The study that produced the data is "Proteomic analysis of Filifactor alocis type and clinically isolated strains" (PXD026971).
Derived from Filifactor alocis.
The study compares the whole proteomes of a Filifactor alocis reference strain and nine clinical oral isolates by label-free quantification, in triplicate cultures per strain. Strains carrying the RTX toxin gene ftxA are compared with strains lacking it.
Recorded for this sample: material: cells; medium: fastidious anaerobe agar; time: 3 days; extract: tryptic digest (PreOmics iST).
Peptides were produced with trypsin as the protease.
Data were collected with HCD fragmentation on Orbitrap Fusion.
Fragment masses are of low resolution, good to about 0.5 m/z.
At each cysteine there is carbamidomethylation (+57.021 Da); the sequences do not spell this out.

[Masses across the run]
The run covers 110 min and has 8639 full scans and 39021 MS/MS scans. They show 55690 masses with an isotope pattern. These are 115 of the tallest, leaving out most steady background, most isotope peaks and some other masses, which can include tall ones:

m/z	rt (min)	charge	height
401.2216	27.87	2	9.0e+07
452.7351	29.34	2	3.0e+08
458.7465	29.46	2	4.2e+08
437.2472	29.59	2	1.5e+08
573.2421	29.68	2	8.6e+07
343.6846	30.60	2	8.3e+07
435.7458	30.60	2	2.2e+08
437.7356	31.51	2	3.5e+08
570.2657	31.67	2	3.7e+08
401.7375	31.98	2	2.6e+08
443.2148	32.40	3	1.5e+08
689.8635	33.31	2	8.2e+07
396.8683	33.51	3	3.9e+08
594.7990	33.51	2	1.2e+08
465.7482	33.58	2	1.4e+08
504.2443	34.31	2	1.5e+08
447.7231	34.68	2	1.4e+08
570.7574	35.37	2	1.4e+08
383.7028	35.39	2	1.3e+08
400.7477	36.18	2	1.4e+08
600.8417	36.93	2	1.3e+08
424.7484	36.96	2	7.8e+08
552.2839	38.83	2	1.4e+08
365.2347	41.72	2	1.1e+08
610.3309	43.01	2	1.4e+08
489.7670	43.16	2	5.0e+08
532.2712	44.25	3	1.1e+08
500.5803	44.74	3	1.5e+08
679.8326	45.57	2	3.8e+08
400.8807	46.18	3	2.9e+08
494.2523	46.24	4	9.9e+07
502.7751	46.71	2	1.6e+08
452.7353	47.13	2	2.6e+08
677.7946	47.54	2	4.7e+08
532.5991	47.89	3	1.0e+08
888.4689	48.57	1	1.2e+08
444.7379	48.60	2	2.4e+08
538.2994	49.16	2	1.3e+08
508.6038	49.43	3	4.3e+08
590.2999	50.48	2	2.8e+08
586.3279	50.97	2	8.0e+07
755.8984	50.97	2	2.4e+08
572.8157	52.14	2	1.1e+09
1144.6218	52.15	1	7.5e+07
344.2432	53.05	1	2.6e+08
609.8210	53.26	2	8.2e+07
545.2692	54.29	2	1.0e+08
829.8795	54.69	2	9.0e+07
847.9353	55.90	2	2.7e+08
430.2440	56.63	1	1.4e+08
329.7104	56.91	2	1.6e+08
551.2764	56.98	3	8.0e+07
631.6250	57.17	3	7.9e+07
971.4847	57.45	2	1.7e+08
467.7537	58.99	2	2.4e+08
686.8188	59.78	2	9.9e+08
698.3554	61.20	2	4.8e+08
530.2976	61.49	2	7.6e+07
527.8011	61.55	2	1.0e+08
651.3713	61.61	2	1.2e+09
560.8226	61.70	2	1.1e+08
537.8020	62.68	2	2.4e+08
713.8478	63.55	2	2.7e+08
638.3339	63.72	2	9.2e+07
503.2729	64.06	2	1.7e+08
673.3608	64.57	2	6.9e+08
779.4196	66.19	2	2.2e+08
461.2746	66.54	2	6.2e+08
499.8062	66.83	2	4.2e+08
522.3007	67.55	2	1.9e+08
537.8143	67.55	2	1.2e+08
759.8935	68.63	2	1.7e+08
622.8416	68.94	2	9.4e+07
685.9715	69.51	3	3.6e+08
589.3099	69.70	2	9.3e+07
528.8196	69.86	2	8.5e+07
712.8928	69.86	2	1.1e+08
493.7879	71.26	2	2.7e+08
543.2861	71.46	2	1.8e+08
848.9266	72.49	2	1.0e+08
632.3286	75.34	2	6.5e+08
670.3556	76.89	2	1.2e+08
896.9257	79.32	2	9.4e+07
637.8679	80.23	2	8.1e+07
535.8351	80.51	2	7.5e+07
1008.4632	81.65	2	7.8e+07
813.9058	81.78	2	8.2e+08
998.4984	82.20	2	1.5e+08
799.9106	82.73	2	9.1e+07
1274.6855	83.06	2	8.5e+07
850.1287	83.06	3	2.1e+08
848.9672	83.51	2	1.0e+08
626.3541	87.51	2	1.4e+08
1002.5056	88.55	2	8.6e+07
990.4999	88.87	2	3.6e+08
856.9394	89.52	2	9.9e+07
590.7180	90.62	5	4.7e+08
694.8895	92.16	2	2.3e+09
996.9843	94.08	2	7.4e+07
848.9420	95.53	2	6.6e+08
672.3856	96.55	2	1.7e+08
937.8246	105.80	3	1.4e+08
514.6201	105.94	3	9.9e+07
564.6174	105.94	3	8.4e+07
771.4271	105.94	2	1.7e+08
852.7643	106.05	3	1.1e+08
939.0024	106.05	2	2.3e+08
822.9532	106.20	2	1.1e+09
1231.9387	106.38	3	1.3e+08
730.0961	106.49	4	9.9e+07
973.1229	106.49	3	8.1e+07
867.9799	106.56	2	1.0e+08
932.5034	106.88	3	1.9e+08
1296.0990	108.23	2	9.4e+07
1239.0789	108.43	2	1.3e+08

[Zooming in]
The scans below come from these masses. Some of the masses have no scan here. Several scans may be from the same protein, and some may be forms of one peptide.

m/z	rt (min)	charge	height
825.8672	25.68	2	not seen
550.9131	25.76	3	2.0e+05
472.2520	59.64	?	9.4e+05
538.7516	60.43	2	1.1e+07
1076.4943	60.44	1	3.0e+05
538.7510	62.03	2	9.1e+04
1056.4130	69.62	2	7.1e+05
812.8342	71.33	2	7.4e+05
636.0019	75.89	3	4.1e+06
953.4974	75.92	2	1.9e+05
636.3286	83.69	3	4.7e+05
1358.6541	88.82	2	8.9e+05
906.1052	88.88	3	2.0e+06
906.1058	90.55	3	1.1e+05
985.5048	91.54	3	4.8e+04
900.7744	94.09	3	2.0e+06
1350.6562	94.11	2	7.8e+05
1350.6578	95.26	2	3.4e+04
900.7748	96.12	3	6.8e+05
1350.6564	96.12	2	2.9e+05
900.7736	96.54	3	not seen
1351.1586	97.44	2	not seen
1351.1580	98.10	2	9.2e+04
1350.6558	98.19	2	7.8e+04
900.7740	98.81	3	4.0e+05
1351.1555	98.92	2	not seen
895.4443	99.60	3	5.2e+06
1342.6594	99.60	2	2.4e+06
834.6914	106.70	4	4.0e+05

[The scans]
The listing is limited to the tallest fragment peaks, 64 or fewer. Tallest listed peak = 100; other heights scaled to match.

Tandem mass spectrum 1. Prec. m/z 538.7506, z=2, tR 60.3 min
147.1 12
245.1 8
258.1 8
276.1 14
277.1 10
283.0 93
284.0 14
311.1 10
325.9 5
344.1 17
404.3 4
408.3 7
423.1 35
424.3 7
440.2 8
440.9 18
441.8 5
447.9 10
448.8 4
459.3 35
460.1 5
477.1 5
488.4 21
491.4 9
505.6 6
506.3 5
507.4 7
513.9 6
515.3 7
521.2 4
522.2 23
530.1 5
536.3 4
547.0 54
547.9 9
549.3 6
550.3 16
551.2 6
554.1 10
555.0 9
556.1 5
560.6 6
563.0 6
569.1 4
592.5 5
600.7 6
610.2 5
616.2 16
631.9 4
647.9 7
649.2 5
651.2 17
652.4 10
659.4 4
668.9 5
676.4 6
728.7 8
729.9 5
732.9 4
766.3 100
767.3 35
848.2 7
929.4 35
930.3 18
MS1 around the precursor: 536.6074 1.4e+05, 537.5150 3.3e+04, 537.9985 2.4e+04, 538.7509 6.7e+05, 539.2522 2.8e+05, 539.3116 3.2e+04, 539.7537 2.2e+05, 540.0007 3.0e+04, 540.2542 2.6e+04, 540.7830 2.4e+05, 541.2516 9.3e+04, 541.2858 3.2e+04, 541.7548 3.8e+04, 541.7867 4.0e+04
Ranking: {"FYDEVFEK": 0.99}
Interpreted peaks:
- y1, 147.1
- y2-H2O, 258.1
- y2, 276.1
- a2, 283.0
- b2, 311.1
- y3, 423.1
- y3 isotope, 424.3
- y4, 522.2
- y5, 651.2
- y5 isotope, 652.4
- y6, 766.3
- y6 isotope, 767.3
- y7, 929.4

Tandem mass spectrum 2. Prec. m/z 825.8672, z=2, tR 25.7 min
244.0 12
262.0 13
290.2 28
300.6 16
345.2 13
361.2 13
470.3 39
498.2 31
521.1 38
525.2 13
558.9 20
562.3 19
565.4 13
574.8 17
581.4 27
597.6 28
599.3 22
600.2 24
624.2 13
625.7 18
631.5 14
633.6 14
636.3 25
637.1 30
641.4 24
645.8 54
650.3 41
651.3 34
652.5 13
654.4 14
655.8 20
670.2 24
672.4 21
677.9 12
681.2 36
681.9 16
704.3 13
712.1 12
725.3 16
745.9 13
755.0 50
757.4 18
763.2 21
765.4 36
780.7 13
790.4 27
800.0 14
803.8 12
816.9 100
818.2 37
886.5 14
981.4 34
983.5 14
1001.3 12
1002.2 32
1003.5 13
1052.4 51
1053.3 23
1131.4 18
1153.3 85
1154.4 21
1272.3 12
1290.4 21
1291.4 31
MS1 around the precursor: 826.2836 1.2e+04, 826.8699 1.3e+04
Ranking: {"AAFAHTASEN(+0.98)EGTTDK": 0.99}
Interpreted peaks:
- y2 or a3, 262.0
- b3, 290.2
- y3-H2O, 345.2
- b4, 361.2
- a5, 470.3
- b5, 498.2
- y5, 521.1
- b6-H2O, 581.4
- b6, 599.3
- y12++, 645.8
- y6, 650.3
- b7, 670.2
- y13++, 681.2
- y14++, 755.0
- b8, 757.4
- y7, 765.4
- y15++, 790.4
- parent-H2O++, 816.9
- b9, 886.5
- y9, 981.4
- b10-H2O, 983.5
- b10, 1001.3
- y10, 1052.4
- y10 isotope, 1053.3
- y11, 1153.3
- y11 isotope, 1154.4
- y12, 1290.4

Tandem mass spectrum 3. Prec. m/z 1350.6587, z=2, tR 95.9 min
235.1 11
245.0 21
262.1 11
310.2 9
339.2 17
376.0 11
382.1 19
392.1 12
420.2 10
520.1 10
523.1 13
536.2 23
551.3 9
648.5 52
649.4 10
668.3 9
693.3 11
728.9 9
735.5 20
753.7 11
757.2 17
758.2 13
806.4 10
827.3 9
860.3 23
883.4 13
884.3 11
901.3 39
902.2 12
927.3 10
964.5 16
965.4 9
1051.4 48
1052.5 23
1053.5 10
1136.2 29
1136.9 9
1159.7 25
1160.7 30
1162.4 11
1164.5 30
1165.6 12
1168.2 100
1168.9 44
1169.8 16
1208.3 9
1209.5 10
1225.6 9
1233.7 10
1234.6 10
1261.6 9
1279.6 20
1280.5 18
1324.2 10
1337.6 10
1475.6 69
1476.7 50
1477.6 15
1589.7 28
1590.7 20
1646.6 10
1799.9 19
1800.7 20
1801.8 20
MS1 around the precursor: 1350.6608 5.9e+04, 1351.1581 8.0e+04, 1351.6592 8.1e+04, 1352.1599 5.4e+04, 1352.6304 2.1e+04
Ranking: {"AYM(+15.99)PMFGSPLNPVDISGTASPIQYK": 0.60, "AYMPM(+15.99)FGSPLNPVDISGTASPIQYK": 0.40}
The fragments leave the site open.
Interpreted peaks for the first candidate:
- b2, 235.1
- y2, 310.2
- b3, 382.1
- y3-H2O, 420.2
- y4, 551.3
- y5, 648.5
- y5 isotope, 649.4
- y6, 735.5
- b6, 757.2
- y7, 806.4
- b8-H2O, 883.4
- b8, 901.3
- b8 isotope, 902.2
- y9, 964.5
- y9 isotope, 965.4
- y10, 1051.4
- y10 isotope, 1052.5
- y11, 1164.5
- y11 isotope, 1165.6
- b11-NH3, 1208.3
- b11, 1225.6
- y23++, 1233.7
- y12-H2O, 1261.6
- y12, 1279.6
- y12 isotope, 1280.5
- y14, 1475.6
- y14 isotope, 1476.7
- y15, 1589.7
- y15 isotope, 1590.7
- y17, 1799.9
- y17 isotope, 1800.7

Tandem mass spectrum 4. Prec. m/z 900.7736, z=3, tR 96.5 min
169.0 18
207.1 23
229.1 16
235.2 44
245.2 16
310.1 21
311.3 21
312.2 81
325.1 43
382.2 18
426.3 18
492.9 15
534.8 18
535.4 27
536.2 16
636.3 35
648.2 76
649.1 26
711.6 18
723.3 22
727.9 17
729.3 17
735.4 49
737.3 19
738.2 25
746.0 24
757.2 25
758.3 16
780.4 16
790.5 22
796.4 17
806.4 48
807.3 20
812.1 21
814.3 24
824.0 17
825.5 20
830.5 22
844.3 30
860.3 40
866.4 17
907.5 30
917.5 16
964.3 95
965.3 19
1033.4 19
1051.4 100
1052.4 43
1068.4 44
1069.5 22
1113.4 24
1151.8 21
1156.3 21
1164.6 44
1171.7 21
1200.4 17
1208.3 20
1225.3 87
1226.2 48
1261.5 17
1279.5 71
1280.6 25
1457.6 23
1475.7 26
Ranking: {"AYM(+15.99)PMFGSPLNPVDISGTASPIQYK": 0.80, "AYMPM(+15.99)FGSPLNPVDISGTASPIQYK": 0.15}
The fragments leave the site open.
Interpreted peaks for the first candidate:
- a2, 207.1
- b2, 235.2
- y2, 310.1
- b3, 382.2
- y5, 648.2
- y5 isotope, 649.1
- b13++, 711.6
- a6 or y14-H2O++, 729.3
- y6, 735.4
- y14++, 738.2
- b6, 757.2
- b6 isotope, 758.3
- y7, 806.4
- y7 isotope, 807.3
- b7, 814.3
- b15++, 825.5
- y8, 907.5
- y9, 964.3
- y9 isotope, 965.3
- y10-H2O, 1033.4
- y10, 1051.4
- y10 isotope, 1052.4
- y11, 1164.6
- b11, 1225.3
- b11 isotope, 1226.2
- y12, 1279.5
- y12 isotope, 1280.6
- y14, 1475.7

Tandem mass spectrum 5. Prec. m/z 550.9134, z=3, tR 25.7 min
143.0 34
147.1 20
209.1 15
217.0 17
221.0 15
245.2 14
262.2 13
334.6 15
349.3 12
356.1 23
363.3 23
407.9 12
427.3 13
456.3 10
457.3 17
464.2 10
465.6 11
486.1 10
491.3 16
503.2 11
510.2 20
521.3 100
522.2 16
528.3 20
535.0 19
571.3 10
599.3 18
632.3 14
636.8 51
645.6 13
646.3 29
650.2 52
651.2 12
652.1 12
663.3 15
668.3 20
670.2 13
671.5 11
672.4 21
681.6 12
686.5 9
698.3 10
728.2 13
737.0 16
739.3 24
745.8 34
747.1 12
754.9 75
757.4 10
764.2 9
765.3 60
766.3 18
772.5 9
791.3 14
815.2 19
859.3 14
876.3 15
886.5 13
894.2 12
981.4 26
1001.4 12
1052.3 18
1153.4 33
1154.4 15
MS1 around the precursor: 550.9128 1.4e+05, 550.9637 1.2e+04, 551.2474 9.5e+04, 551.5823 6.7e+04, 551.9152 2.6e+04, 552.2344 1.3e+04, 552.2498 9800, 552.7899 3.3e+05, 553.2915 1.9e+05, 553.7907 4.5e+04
Same neutral mass as scan 2, in a different charge state and at about the same time. The peaks in common include scan 2's b10, y5, y6, y7, y9, y10, y11 and y14++.
Ranking: {"AAFAHTASEN(+0.98)EGTTDK": 0.99}
Interpreted peaks:
- b2, 143.0
- y1, 147.1
- y2 or a3, 262.2
- y3, 363.3
- y4, 464.2
- y9++, 491.3
- y5-H2O, 503.2
- y5, 521.3
- y5 isotope, 522.2
- b6, 599.3
- y6, 650.2
- y6 isotope, 651.2
- b7, 670.2
- b8-H2O, 739.3
- y14-H2O++, 745.8
- y14++, 754.9
- b8, 757.4
- y7, 765.3
- y7 isotope, 766.3
- b9, 886.5
- y9, 981.4
- b10, 1001.4
- y10, 1052.3
- y11, 1153.4
- y11 isotope, 1154.4

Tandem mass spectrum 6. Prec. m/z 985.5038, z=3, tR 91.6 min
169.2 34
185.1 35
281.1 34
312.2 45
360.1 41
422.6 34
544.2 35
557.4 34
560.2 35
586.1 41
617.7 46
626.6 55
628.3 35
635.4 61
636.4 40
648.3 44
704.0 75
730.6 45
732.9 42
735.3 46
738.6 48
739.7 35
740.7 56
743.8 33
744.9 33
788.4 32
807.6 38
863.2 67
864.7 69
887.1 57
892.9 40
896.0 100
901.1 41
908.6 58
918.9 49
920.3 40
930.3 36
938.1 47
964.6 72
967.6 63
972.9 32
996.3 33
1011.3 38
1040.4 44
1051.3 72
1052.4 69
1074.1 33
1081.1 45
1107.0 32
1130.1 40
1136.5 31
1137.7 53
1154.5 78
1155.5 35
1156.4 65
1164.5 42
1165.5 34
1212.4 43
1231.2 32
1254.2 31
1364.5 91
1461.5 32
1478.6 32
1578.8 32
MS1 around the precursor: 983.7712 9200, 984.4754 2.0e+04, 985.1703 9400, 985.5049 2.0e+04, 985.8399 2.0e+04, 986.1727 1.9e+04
Ranking: {"IRAYMPMFGSPLNPVDISGTASPIQYK isolated at M+1": 0.85}
Interpreted peaks:
- b5, 635.4
- y5, 648.3
- y6, 735.3
- y14++, 738.6
- b14++, 788.4
- b7, 863.2
- y9, 964.6
- y19++, 972.9
- y10, 1051.3
- b10, 1154.5
- b10 isotope, 1155.5
- y11, 1164.5
- y11 isotope, 1165.5
- b12, 1364.5
- b13, 1478.6

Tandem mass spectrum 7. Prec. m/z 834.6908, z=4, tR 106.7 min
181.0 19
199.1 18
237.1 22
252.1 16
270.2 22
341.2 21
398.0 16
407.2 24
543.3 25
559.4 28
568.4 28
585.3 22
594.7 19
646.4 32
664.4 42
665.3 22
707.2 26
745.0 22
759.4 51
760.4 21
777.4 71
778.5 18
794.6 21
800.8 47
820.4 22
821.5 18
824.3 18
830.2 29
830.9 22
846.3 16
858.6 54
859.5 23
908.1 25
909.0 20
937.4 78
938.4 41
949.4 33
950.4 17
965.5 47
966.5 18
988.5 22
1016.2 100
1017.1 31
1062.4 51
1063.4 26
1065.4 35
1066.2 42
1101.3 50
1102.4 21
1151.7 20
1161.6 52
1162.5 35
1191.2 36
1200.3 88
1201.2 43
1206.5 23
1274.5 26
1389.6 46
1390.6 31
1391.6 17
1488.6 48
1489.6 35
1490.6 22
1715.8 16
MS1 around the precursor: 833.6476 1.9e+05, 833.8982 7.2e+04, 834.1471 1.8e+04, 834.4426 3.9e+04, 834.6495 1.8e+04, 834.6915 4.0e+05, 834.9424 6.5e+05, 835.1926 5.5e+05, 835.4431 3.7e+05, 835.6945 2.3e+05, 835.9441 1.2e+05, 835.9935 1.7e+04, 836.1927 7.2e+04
Ranking: {"VHGILGSICPTAVTDVGAVVDIVIELHEMYK": 0.99}
Interpreted peaks:
- b2, 237.1
- b4, 407.2
- b11-H2O++ or b6-H2O, 559.4
- b11++, 568.4
- b7-H2O, 646.4
- b7, 664.4
- b7 isotope, 665.3
- y5, 707.2
- y12++, 745.0
- b8-H2O, 759.4
- b8-H2O isotope, 760.4
- b8, 777.4
- b8 isotope, 778.5
- y13++ or y22-H2O+++, 794.6
- y22+++, 800.8
- y6, 820.4
- y15++, 858.6
- y16++, 908.1
- b9, 937.4
- b9 isotope, 938.4
- y7, 949.4
- y7 isotope, 950.4
- y17++, 965.5
- y18++, 1016.2
- y8, 1062.4
- y8 isotope, 1063.4
- y19++, 1065.4
- y20++, 1101.3
- y21++, 1151.7
- y9, 1161.6
- y9 isotope, 1162.5
- y22++, 1200.3
- b12, 1206.5
- y10, 1274.5
- y11, 1389.6
- y11 isotope, 1390.6
- y12, 1488.6
- y12 isotope, 1489.6
- y15, 1715.8

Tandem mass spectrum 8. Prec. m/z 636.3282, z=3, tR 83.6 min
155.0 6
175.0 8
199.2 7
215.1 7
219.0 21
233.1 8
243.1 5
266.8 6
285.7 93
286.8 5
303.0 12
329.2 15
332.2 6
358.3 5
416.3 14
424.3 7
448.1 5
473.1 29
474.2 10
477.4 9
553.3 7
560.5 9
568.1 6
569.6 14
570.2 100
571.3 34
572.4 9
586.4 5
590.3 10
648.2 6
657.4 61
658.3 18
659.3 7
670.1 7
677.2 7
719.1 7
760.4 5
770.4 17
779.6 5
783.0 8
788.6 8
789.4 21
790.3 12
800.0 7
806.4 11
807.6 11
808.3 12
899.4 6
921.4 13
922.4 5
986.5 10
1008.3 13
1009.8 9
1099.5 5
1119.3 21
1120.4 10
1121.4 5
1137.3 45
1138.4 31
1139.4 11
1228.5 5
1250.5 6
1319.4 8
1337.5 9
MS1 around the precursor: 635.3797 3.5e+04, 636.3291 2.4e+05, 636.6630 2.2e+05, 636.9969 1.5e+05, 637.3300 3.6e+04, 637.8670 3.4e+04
Ranking: {"CGLPLHELSEISPGLAGR isolated at M+1": 0.90}
Interpreted peaks:
- y1, 175.0
- y2-NH3, 215.1
- y6++, 285.7
- y3 or a3, 303.0
- y7++, 329.2
- y4, 416.3
- y5, 473.1
- y5 isotope, 474.2
- y6-NH3, 553.3
- y6, 570.2
- y6 isotope, 571.3
- y7, 657.4
- y7 isotope, 658.3
- y8, 770.4
- y15++, 788.6
- b7-H2O, 789.4
- b7-H2O isotope, 790.3
- b7, 807.6
- y9, 899.4
- y10, 986.5
- y11, 1099.5
- y12, 1228.5

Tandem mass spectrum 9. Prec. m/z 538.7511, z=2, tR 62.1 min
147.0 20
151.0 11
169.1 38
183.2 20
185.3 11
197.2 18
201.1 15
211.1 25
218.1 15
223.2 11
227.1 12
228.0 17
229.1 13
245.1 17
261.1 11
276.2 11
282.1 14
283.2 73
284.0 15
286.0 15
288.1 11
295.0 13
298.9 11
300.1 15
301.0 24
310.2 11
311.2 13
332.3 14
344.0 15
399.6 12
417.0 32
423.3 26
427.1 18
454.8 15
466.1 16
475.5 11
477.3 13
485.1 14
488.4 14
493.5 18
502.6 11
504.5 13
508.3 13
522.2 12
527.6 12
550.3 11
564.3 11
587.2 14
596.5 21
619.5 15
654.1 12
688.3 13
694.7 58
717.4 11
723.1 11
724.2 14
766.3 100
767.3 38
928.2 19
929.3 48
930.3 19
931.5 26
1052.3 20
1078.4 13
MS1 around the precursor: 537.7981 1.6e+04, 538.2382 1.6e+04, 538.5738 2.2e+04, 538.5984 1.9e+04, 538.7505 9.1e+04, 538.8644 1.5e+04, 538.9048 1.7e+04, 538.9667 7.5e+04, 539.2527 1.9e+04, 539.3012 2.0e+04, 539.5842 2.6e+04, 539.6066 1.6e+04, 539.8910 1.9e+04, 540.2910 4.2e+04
Same precursor as scan 1, but 2 min later. The peaks in common include that scan's b2, y1, y2, y4, y6 and y7.
Ranking: {"FYDEVFEK": 0.98}
Interpreted peaks:
- y1, 147.0
- y2, 276.2
- a2, 283.2
- b2, 311.2
- y4, 522.2
- y6, 766.3
- y6 isotope, 767.3
- y7, 929.3

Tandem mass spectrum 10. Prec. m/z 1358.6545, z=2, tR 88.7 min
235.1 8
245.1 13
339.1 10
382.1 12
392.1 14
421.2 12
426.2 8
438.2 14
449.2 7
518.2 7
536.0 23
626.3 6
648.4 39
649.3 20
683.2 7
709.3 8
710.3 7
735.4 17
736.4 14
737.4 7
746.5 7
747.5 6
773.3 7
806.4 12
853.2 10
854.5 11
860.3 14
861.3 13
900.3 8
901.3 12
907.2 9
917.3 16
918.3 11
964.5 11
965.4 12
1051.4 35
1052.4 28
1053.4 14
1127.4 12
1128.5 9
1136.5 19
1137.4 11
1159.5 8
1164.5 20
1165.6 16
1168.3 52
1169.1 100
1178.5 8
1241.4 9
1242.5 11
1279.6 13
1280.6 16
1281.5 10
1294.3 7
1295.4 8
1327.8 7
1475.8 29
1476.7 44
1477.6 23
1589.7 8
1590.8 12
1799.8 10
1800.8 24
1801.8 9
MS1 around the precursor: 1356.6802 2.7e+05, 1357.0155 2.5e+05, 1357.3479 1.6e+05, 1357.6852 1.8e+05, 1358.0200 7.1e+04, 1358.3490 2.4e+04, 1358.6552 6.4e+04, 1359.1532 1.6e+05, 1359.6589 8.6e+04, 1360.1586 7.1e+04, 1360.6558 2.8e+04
Ranking: {"AYM(+15.99)PM(+15.99)FGSPLNPVDISGTASPIQYK": 0.99}
Interpreted peaks:
- b2, 235.1
- b3, 382.1
- y3-NH3, 421.2
- y3, 438.2
- b5, 626.3
- y5, 648.4
- y5 isotope, 649.3
- y6, 735.4
- b6, 773.3
- y7, 806.4
- b8, 917.3
- b8 isotope, 918.3
- y9, 964.5
- y10, 1051.4
- y10 isotope, 1052.4
- b10, 1127.4
- b10 isotope, 1128.5
- y11, 1164.5
- y11 isotope, 1165.6
- y22++, 1168.3
- y12, 1279.6
- y14, 1475.8
- y15, 1589.7
- y17, 1799.8

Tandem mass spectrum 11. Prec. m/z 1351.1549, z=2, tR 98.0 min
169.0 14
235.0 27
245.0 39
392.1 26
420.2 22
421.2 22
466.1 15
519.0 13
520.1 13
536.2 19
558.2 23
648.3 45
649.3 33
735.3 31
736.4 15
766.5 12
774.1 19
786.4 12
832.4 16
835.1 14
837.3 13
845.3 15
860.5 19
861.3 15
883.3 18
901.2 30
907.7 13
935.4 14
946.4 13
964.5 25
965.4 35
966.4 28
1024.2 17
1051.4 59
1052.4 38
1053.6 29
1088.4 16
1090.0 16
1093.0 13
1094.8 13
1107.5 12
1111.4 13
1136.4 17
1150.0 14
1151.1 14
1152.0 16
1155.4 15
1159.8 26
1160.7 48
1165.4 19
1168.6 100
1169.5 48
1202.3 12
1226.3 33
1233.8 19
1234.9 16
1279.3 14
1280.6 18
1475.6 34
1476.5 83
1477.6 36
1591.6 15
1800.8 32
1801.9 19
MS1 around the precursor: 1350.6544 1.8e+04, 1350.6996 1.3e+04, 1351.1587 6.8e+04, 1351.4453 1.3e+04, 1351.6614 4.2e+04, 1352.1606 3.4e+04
Compared with scan 10, this peptide measures about 15.00 Da lighter. Shared peaks include scan 10's b2, y5, y6, y9, y10, y12, y14 and y22++.
Ranking: {"AYMPM(+15.99)FGSPLN(+0.98)PVDISGTASPIQYK": 0.65, "AYM(+15.99)PMFGSPLN(+0.98)PVDISGTASPIQYK": 0.05}
The fragments leave the site open.
Interpreted peaks for the first candidate:
- b2, 235.0
- y3-H2O, 420.2
- y5, 648.3
- y6, 735.3
- y6 isotope, 736.4
- b8-H2O, 883.3
- b8, 901.2
- y9-H2O, 946.4
- y9, 964.5
- y10, 1051.4
- y10 isotope, 1052.4
- b10, 1111.4
- y22++, 1168.6
- b11, 1226.3
- y12, 1279.3
- y14, 1475.6
- y17, 1800.8
- y17 isotope, 1801.9

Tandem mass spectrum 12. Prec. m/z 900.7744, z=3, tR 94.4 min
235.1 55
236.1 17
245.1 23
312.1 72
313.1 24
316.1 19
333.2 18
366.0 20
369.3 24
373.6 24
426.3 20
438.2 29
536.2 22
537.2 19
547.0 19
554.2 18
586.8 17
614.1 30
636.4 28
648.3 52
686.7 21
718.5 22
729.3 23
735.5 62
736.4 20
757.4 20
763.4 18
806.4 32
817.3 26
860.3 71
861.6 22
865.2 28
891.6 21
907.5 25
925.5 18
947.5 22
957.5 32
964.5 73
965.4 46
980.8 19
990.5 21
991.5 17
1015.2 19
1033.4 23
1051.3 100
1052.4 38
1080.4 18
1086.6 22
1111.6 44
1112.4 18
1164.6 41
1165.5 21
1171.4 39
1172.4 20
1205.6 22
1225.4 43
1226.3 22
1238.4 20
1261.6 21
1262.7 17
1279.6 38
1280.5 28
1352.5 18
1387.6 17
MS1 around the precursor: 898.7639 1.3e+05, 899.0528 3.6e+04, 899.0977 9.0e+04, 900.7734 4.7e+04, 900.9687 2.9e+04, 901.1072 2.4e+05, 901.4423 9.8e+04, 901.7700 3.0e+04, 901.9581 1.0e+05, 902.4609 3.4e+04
Compared with scan 10, this peptide measures about 15.99 Da lighter. The peaks in common include scan 10's y3, y5, y6, y7, y9, y10, y11 and y12. Shifted by that mass: scan 10's b6 to 757.4, b10 to 1111.6.
Ranking: {"AYMPM(+15.99)FGSPLNPVDISGTASPIQYK": 0.90, "AYM(+15.99)PMFGSPLNPVDISGTASPIQYK": 0.05}
The fragments leave the site open.
Interpreted peaks for the first candidate:
- b2, 235.1
- y3, 438.2
- y5, 648.3
- y14-H2O++ or a6, 729.3
- y6, 735.5
- y6 isotope, 736.4
- b6, 757.4
- y7, 806.4
- y17-H2O++, 891.6
- y8, 907.5
- y9, 964.5
- y9 isotope, 965.4
- y10, 1051.3
- y10 isotope, 1052.4
- b10, 1111.6
- b10 isotope, 1112.4
- y11, 1164.6
- y11 isotope, 1165.5
- b11, 1225.4
- b11 isotope, 1226.3
- y12-H2O, 1261.6
- y12-H2O isotope, 1262.7
- y12, 1279.6
- y12 isotope, 1280.5

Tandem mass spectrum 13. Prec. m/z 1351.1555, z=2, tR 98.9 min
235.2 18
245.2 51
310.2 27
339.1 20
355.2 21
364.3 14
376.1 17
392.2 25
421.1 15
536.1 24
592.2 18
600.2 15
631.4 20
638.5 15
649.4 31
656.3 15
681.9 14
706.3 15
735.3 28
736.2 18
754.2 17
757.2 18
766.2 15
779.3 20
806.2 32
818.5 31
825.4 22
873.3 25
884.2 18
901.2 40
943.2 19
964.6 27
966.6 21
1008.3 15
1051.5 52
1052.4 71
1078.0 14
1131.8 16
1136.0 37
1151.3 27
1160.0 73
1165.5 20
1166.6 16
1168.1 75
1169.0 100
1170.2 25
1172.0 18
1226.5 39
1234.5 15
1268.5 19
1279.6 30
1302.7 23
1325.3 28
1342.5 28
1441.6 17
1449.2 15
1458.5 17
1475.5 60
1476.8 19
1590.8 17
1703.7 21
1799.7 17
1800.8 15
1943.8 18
Compared with scan 12, the neutral mass is about 1.00 Da heavier. Recurring here: that scan's b2, b6, y6, y7, y10 and y12.
Ranking: {"AYMPM(+15.99)FGSPLN(+0.98)PVDISGTASPIQYK": 0.50, "AYM(+15.99)PMFGSPLNPVDISGTASPIQYK isolated at M+1": 0.30, "AYM(+15.99)PMFGSPLN(+0.98)PVDISGTASPIQYK": 0.15}
Interpreted peaks for the first candidate:
- b2, 235.2
- y2, 310.2
- y3-NH3, 421.1
- b5-H2O, 592.2
- y5-NH3 or y12-H2O++, 631.4
- y6, 735.3
- b6, 757.2
- y7, 806.2
- a8, 873.3
- b8 or y17++, 901.2
- y10, 1051.5
- y22++, 1169.0
- b11, 1226.5
- y23++, 1234.5
- y12, 1279.6
- y14, 1475.5
- y15, 1590.8
- y16, 1703.7

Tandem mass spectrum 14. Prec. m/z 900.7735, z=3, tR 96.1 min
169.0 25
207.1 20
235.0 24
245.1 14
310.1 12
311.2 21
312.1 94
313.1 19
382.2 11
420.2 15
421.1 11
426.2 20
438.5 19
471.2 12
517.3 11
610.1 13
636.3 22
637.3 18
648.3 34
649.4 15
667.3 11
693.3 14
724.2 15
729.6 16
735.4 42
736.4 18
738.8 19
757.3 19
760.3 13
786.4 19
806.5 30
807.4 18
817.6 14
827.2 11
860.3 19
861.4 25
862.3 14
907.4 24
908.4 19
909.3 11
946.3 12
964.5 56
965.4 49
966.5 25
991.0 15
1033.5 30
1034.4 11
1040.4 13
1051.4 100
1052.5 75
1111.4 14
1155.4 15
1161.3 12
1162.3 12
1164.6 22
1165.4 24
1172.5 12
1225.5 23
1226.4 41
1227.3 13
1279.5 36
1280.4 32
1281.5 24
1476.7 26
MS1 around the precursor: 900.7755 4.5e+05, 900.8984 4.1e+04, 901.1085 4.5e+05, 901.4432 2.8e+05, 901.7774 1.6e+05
The same precursor as scan 12, but 2 min later. A modification may sit on another residue here, which would move the fragments between the two sites. Recurring here: scan 12's y5, y6, y7, y8, y9, y10, y11 and y12.
Ranking: {"AYM(+15.99)PMFGSPLNPVDISGTASPIQYK": 0.80, "AYMPM(+15.99)FGSPLNPVDISGTASPIQYK": 0.20}
The fragments leave the site open.
Interpreted peaks for the first candidate:
- a2, 207.1
- b2, 235.0
- y2, 310.1
- b3, 382.2
- y3-H2O, 420.2
- b5, 610.1
- y5, 648.3
- y5 isotope, 649.4
- y6, 735.4
- y6 isotope, 736.4
- y14++, 738.8
- b6, 757.3
- y7, 806.5
- y7 isotope, 807.4
- y8, 907.4
- y9, 964.5
- y10-H2O, 1033.5
- y10, 1051.4
- y10 isotope, 1052.5
- b10, 1111.4
- y11, 1164.6
- b11, 1225.5
- y12, 1279.5
- y12 isotope, 1280.4

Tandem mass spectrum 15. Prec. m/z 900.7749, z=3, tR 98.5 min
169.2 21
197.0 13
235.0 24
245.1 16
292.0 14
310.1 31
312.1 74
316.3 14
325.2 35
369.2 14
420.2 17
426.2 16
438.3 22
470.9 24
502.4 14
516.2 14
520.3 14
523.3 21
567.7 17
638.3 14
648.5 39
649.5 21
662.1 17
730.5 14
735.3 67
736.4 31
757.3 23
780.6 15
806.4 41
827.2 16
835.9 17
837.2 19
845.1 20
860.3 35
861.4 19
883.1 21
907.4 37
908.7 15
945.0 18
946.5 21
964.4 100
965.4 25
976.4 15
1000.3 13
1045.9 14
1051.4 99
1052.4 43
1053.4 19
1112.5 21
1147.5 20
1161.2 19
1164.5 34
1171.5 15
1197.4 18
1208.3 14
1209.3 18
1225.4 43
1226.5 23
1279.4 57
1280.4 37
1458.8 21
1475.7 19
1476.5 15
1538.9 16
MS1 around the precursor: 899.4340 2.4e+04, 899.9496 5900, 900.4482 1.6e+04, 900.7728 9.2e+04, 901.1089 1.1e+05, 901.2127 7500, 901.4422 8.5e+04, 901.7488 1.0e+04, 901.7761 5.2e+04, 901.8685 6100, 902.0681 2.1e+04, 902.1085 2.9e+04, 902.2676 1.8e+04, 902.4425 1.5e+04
The same precursor as scan 12, but 4 min later. Shared peaks include that scan's y3, y5, y6, y7, y8, y9, y10 and y11.
Ranking: {"AYMPM(+15.99)FGSPLNPVDISGTASPIQYK": 0.70, "AYM(+15.99)PMFGSPLNPVDISGTASPIQYK": 0.25}
The fragments leave the site open.
Interpreted peaks for the first candidate:
- b2, 235.0
- y2, 310.1
- y3-H2O, 420.2
- y3, 438.3
- y5, 648.5
- y5 isotope, 649.5
- b12++, 662.1
- y6, 735.3
- y6 isotope, 736.4
- b6, 757.3
- y7, 806.4
- y8, 907.4
- y9-H2O, 946.5
- y9, 964.4
- y9 isotope, 965.4
- y20++, 1045.9
- y10, 1051.4
- y10 isotope, 1052.4
- y11-NH3, 1147.5
- y11, 1164.5
- b11, 1225.4
- b11 isotope, 1226.5
- y14, 1475.7

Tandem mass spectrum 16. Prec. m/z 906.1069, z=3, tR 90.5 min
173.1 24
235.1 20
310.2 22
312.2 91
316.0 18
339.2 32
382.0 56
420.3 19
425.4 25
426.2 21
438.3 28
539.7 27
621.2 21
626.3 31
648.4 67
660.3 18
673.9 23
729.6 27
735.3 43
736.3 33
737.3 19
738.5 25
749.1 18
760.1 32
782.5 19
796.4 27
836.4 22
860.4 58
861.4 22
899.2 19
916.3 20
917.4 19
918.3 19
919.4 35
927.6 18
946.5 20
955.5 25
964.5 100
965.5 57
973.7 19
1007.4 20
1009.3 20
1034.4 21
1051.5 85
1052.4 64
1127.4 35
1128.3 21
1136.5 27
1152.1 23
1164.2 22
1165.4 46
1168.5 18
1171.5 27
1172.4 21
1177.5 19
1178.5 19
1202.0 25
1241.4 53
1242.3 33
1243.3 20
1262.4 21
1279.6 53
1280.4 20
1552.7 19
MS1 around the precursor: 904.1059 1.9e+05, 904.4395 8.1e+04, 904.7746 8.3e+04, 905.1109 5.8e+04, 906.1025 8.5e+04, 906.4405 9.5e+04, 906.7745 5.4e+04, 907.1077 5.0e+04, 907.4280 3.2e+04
The same neutral mass as scan 10, at another charge, but 2 min later. The peaks in common include that scan's b10, y3, y5, y6, y9, y10, y12 and y22++.
Ranking: {"AYM(+15.99)PM(+15.99)FGSPLNPVDISGTASPIQYK": 0.99}
Interpreted peaks:
- b2, 235.1
- y2, 310.2
- b3, 382.0
- y3, 438.3
- b5, 626.3
- y5, 648.4
- y6, 735.3
- y14++, 738.5
- b8-H2O, 899.2
- y9-H2O, 946.5
- y9, 964.5
- y9 isotope, 965.5
- y10-NH3, 1034.4
- y10, 1051.5
- y10 isotope, 1052.4
- b10, 1127.4
- b10 isotope, 1128.3
- y22++, 1168.5
- b11 or y23++, 1241.4
- y12, 1279.6
- y12 isotope, 1280.4
- b14, 1552.7

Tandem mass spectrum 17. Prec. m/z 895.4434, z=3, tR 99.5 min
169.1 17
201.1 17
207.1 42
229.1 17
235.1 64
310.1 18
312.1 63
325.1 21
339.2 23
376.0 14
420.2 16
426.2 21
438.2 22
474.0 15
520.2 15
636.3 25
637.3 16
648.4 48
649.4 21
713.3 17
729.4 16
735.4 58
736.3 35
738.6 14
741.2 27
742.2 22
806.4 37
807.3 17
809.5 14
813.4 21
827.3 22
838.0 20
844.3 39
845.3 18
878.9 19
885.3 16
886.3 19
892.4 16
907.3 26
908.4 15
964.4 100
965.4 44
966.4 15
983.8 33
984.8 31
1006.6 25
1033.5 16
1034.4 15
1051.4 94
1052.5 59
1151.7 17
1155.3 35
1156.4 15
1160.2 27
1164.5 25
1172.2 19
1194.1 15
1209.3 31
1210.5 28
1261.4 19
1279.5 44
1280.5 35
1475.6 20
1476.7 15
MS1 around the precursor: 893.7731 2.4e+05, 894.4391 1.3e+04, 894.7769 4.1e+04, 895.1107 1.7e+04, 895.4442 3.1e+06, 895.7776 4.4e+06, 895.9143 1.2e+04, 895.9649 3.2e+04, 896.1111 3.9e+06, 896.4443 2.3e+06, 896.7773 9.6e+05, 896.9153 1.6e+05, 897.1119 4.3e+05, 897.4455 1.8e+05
Compared with scan 12, the neutral mass is about 15.99 Da lighter. The peaks in common include that scan's y5, y6, y7, y8, y9, y10, y11 and y12. Shifted by that mass: scan 12's b6 to 741.2, b11 to 1209.3.
Ranking: {"AYMPMFGSPLNPVDISGTASPIQYK": 0.99}
Interpreted peaks:
- a2, 207.1
- b2, 235.1
- y2, 310.1
- y3-H2O, 420.2
- y3, 438.2
- y5, 648.4
- y5 isotope, 649.4
- a6, 713.3
- y14-H2O++, 729.4
- y6, 735.4
- y6 isotope, 736.3
- y14++, 738.6
- b6, 741.2
- y7, 806.4
- y7 isotope, 807.3
- b8, 885.3
- y8, 907.3
- y8 isotope, 908.4
- y9, 964.4
- y9 isotope, 965.4
- y10-H2O, 1033.5
- y10, 1051.4
- y10 isotope, 1052.5
- y22++, 1160.2
- y11, 1164.5
- b11, 1209.3
- y12, 1279.5
- y12 isotope, 1280.5
- y14, 1475.6
- y14 isotope, 1476.7

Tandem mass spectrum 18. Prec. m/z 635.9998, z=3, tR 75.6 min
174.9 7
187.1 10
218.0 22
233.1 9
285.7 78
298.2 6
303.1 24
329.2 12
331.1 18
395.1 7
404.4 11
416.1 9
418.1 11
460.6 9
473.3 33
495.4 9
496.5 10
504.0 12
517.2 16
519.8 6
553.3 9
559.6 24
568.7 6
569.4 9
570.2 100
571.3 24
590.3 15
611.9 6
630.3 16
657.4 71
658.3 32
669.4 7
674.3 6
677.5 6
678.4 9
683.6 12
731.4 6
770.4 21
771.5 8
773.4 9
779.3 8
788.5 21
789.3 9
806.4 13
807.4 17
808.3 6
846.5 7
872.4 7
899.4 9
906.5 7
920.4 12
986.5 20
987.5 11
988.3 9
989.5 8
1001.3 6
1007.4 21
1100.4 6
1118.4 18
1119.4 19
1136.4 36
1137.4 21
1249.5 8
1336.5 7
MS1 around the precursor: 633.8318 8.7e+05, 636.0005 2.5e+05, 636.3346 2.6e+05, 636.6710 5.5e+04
Ranking: {"CGLPLHELSEISPGLAGR": 0.99}
Interpreted peaks:
- y1, 174.9
- b2, 218.0
- y6++, 285.7
- y3, 303.1
- y7++, 329.2
- b3, 331.1
- b7++, 404.4
- y4, 416.1
- b8++, 460.6
- y5, 473.3
- b9-H2O++, 495.4
- b9++, 504.0
- b10++, 568.7
- y6, 570.2
- y6 isotope, 571.3
- parent-H2O+++, 630.3
- y7, 657.4
- y7 isotope, 658.3
- y13-H2O++, 674.3
- b6, 678.4
- y13++, 683.6
- y8, 770.4
- y8 isotope, 771.5
- y15++, 788.5
- b7, 807.4
- b7 isotope, 808.3
- y9, 899.4
- b8, 920.4
- y10, 986.5
- y10 isotope, 987.5
- b9, 1007.4
- b10, 1136.4
- b10 isotope, 1137.4
- b11, 1249.5
- b12, 1336.5

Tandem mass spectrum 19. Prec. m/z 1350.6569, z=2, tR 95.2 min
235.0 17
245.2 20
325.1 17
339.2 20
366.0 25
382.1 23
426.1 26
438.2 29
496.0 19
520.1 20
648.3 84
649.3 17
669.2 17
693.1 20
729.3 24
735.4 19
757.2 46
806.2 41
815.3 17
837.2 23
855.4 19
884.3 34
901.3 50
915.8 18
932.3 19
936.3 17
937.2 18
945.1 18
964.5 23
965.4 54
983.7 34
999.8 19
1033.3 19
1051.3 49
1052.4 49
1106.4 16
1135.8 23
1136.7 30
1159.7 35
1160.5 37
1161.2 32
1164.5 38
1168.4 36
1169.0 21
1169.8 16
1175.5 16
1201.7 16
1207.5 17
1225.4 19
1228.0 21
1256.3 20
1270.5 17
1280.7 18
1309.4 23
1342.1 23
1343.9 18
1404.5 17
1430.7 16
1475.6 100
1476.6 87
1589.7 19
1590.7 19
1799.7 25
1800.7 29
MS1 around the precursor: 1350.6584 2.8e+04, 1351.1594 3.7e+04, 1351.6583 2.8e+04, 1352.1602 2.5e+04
The same neutral mass as scan 12, at another charge. Recurring here: scan 12's b11, y3, y5, y6, y7, y9, y10 and y11.
Ranking: {"AYMPM(+15.99)FGSPLNPVDISGTASPIQYK": 0.75, "AYM(+15.99)PMFGSPLNPVDISGTASPIQYK": 0.20}
The fragments leave the site open.
Interpreted peaks for the first candidate:
- b2, 235.0
- b3, 366.0
- y3, 438.2
- y5, 648.3
- y5 isotope, 649.3
- y14-H2O++ or a6, 729.3
- y6, 735.4
- b6, 757.2
- y7, 806.2
- b8, 901.3
- y9, 964.5
- y10-H2O, 1033.3
- y10, 1051.3
- y11, 1164.5
- y22++, 1168.4
- b11-H2O, 1207.5
- b11, 1225.4
- b13-NH3, 1404.5
- y14, 1475.6
- y14 isotope, 1476.6
- y15, 1589.7
- y15 isotope, 1590.7
- y17, 1799.7
- y17 isotope, 1800.7

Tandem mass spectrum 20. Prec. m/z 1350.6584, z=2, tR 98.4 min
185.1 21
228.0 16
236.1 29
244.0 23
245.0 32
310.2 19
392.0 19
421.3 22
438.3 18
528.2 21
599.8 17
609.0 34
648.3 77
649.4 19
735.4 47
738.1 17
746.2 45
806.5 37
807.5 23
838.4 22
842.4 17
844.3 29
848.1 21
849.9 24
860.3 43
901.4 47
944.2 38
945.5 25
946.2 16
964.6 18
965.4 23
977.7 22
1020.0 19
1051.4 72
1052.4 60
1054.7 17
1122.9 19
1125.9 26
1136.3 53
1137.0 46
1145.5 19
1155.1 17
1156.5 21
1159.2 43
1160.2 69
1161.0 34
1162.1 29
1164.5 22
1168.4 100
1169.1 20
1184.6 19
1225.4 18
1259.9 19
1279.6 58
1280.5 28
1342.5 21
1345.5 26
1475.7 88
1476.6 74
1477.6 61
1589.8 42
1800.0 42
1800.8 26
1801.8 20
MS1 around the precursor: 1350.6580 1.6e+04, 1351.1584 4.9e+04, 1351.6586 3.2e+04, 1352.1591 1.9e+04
Same neutral mass as scan 12, at another charge, but 4 min later. The peaks in common include scan 12's y3, y5, y6, y7, y9, y10 and y12.
Ranking: {"AYMPM(+15.99)FGSPLNPVDISGTASPIQYK": 0.60, "AYM(+15.99)PMFGSPLNPVDISGTASPIQYK": 0.40}
The fragments leave the site open.
Interpreted peaks for the first candidate:
- y2, 310.2
- y3-NH3, 421.3
- y3, 438.3
- y5, 648.3
- y5 isotope, 649.4
- y6, 735.4
- y7, 806.5
- y7 isotope, 807.5
- b8, 901.4
- y18++, 944.2
- y9, 964.6
- y10, 1051.4
- y10 isotope, 1052.4
- y22++, 1168.4
- y12, 1279.6
- y12 isotope, 1280.5
- parent-NH3++, 1342.5
- y14, 1475.7
- y14 isotope, 1476.6
- y15, 1589.8
- y17, 1800.0

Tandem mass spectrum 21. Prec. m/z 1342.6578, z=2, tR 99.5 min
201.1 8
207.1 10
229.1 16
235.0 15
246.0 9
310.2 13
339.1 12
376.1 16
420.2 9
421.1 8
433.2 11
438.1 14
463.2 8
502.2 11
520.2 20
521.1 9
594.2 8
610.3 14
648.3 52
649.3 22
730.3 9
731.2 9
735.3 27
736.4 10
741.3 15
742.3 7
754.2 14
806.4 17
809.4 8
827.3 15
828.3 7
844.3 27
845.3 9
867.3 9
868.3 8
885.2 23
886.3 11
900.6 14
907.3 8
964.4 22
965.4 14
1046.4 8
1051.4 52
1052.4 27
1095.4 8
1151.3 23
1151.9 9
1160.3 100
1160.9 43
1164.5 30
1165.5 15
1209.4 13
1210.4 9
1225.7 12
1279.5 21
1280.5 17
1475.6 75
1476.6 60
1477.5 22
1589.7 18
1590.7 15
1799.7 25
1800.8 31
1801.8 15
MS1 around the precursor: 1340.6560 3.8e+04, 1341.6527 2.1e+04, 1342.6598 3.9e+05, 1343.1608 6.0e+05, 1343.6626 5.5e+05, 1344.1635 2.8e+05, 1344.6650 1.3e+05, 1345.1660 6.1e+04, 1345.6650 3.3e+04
The same neutral mass as scan 17, in a different charge state and at about the same time. Shared peaks include that scan's y7, y8, y9, y10, y11, y12, y14 and y22++.
Ranking: {"AYMPMFGSPLNPVDISGTASPIQYK": 0.99}
Interpreted peaks:
- a2, 207.1
- b2, 235.0
- y2, 310.2
- y3-H2O, 420.2
- y3, 438.1
- b4, 463.2
- b5, 594.2
- y5, 648.3
- y5 isotope, 649.3
- y6, 735.3
- y6 isotope, 736.4
- b6, 741.3
- b6 isotope, 742.3
- y7, 806.4
- b8-H2O, 867.3
- b8, 885.2
- b8 isotope, 886.3
- y17++, 900.6
- y8, 907.3
- y9, 964.4
- y9 isotope, 965.4
- y20++, 1046.4
- y10, 1051.4
- y10 isotope, 1052.4
- b10, 1095.4
- y22++, 1160.3
- y11, 1164.5
- y11 isotope, 1165.5
- b11, 1209.4
- b11 isotope, 1210.4
- y23++, 1225.7
- y12, 1279.5
- y12 isotope, 1280.5
- y14, 1475.6
- y14 isotope, 1476.6
- y15, 1589.7
- y15 isotope, 1590.7
- y17, 1799.7
- y17 isotope, 1800.8

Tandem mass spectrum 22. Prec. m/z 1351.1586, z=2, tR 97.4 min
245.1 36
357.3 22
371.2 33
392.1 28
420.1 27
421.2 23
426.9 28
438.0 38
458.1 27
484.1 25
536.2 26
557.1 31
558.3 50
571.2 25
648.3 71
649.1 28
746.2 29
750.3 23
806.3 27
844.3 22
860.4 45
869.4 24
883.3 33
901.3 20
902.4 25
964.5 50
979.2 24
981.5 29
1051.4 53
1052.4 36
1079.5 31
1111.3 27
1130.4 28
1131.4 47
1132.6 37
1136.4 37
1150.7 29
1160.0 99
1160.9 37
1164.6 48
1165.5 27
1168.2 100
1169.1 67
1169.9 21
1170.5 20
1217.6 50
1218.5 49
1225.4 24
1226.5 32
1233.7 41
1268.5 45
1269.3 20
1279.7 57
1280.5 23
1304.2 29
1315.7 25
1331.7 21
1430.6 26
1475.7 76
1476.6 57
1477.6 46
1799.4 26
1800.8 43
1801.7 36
Ranking: {"AYMPM(+15.99)FGSPLNPVDISGTASPIQYK isolated at M+1": 0.70, "AYM(+15.99)PMFGSPLNPVDISGTASPIQYK isolated at M+1": 0.25}
The fragments leave the site open.
Interpreted peaks for the first candidate:
- y3-H2O, 420.1
- y3, 438.0
- y5, 648.3
- y5 isotope, 649.1
- y7, 806.3
- b8-H2O, 883.3
- b8, 901.3
- y9, 964.5
- y10, 1051.4
- y10 isotope, 1052.4
- b10, 1111.3
- y11, 1164.6
- y11 isotope, 1165.5
- y22++, 1168.2
- b11, 1225.4
- y23++, 1233.7
- y12, 1279.7
- y14, 1475.7
- y14 isotope, 1476.6

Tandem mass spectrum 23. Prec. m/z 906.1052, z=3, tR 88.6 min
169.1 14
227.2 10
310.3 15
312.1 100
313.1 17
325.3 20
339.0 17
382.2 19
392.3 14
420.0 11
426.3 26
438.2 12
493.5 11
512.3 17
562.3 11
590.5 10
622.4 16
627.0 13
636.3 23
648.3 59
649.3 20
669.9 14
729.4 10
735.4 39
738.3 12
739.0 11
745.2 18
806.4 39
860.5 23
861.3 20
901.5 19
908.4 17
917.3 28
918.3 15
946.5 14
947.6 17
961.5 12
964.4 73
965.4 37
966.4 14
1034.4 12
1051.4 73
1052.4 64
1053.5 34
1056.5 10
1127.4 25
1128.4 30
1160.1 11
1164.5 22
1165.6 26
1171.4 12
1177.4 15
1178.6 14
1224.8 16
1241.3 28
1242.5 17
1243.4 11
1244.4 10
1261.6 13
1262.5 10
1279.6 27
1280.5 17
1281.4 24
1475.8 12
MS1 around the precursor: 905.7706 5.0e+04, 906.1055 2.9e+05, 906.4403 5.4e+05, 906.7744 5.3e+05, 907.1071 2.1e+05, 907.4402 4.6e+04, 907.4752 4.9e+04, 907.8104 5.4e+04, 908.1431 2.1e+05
The same neutral mass as scan 10, in a different charge state and at about the same time. Recurring here: that scan's y5, y6, y7, y9, y10, y11, y12 and y14.
Ranking: {"AYM(+15.99)PM(+15.99)FGSPLNPVDISGTASPIQYK": 0.99}
Interpreted peaks:
- b3, 382.2
- y3, 438.2
- y5, 648.3
- y5 isotope, 649.3
- b12++, 669.9
- y14-H2O++, 729.4
- y6, 735.4
- y14++, 738.3
- a6, 745.2
- y7, 806.4
- b8, 917.3
- b8 isotope, 918.3
- y9-H2O, 946.5
- y9, 964.4
- y9 isotope, 965.4
- y10-NH3, 1034.4
- y10, 1051.4
- b10, 1127.4
- y11, 1164.5
- b11 or y23++, 1241.3
- y12-H2O, 1261.6
- y12-H2O isotope, 1262.5
- y12, 1279.6
- y12 isotope, 1280.5
- y14, 1475.8

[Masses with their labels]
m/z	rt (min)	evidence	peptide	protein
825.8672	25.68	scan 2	AAFAHTASEN(+0.98)EGTTDK	CoA binding domain protein (D6GRM0)
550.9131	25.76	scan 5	AAFAHTASEN(+0.98)EGTTDK	CoA binding domain protein (D6GRM0)
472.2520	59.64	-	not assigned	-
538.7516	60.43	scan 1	FYDEVFEK	CoA binding domain protein (D6GRM0)
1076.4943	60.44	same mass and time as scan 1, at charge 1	FYDEVFEK	CoA binding domain protein (D6GRM0)
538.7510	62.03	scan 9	FYDEVFEK	CoA binding domain protein (D6GRM0)
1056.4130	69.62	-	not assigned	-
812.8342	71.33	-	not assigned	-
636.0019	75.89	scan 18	CGLPLHELSEISPGLAGR	CoA binding domain protein (D6GRM0)
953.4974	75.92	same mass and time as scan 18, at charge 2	CGLPLHELSEISPGLAGR	CoA binding domain protein (D6GRM0)
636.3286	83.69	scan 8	CGLPLHELSEISPGLAGR isolated at M+1	CoA binding domain protein (D6GRM0)
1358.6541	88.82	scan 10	AYM(+15.99)PM(+15.99)FGSPLNPVDISGTASPIQYK	CoA binding domain protein (D6GRM0)
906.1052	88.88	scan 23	AYM(+15.99)PM(+15.99)FGSPLNPVDISGTASPIQYK	CoA binding domain protein (D6GRM0)
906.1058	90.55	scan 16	AYM(+15.99)PM(+15.99)FGSPLNPVDISGTASPIQYK	CoA binding domain protein (D6GRM0)
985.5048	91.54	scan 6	IRAYMPMFGSPLNPVDISGTASPIQYK isolated at M+1	CoA binding domain protein (D6GRM0)
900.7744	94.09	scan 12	AYMPM(+15.99)FGSPLNPVDISGTASPIQYK (site uncertain)	CoA binding domain protein (D6GRM0)
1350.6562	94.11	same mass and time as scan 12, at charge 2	AYMPM(+15.99)FGSPLNPVDISGTASPIQYK (site uncertain)	CoA binding domain protein (D6GRM0)
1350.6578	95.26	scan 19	AYMPM(+15.99)FGSPLNPVDISGTASPIQYK (site uncertain)	CoA binding domain protein (D6GRM0)
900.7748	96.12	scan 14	AYM(+15.99)PMFGSPLNPVDISGTASPIQYK (site uncertain)	CoA binding domain protein (D6GRM0)
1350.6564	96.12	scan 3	AYM(+15.99)PMFGSPLNPVDISGTASPIQYK (site uncertain)	CoA binding domain protein (D6GRM0)
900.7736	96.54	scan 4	AYM(+15.99)PMFGSPLNPVDISGTASPIQYK (site uncertain)	CoA binding domain protein (D6GRM0)
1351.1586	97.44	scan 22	AYMPM(+15.99)FGSPLNPVDISGTASPIQYK isolated at M+1 (site uncertain)	CoA binding domain protein (D6GRM0)
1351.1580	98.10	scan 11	AYMPM(+15.99)FGSPLN(+0.98)PVDISGTASPIQYK (uncertain)	CoA binding domain protein (D6GRM0), if the peptide is right
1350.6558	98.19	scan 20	AYMPM(+15.99)FGSPLNPVDISGTASPIQYK (site uncertain)	CoA binding domain protein (D6GRM0)
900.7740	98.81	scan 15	AYMPM(+15.99)FGSPLNPVDISGTASPIQYK (site uncertain)	CoA binding domain protein (D6GRM0)
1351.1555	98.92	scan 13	AYMPM(+15.99)FGSPLN(+0.98)PVDISGTASPIQYK (modification uncertain)	CoA binding domain protein (D6GRM0)
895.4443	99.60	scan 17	AYMPMFGSPLNPVDISGTASPIQYK	CoA binding domain protein (D6GRM0)
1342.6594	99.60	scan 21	AYMPMFGSPLNPVDISGTASPIQYK	CoA binding domain protein (D6GRM0)
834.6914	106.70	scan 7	VHGILGSICPTAVTDVGAVVDIVIELHEMYK	CoA binding domain protein (D6GRM0)

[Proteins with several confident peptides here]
- Scans 1, 2, 3, 4, 5, 6, 7, 8, 9, 10, 12, 13, 14, 15, 16, 17, 18, 19, 20, 21, 22 and 23: 6 peptides of CoA binding domain protein (HMPREF0389_00226, D6GRM0). These scans cover residues 256-279, 329-373 and 385-415 of its 469 residues. Scan 11 may belong here too.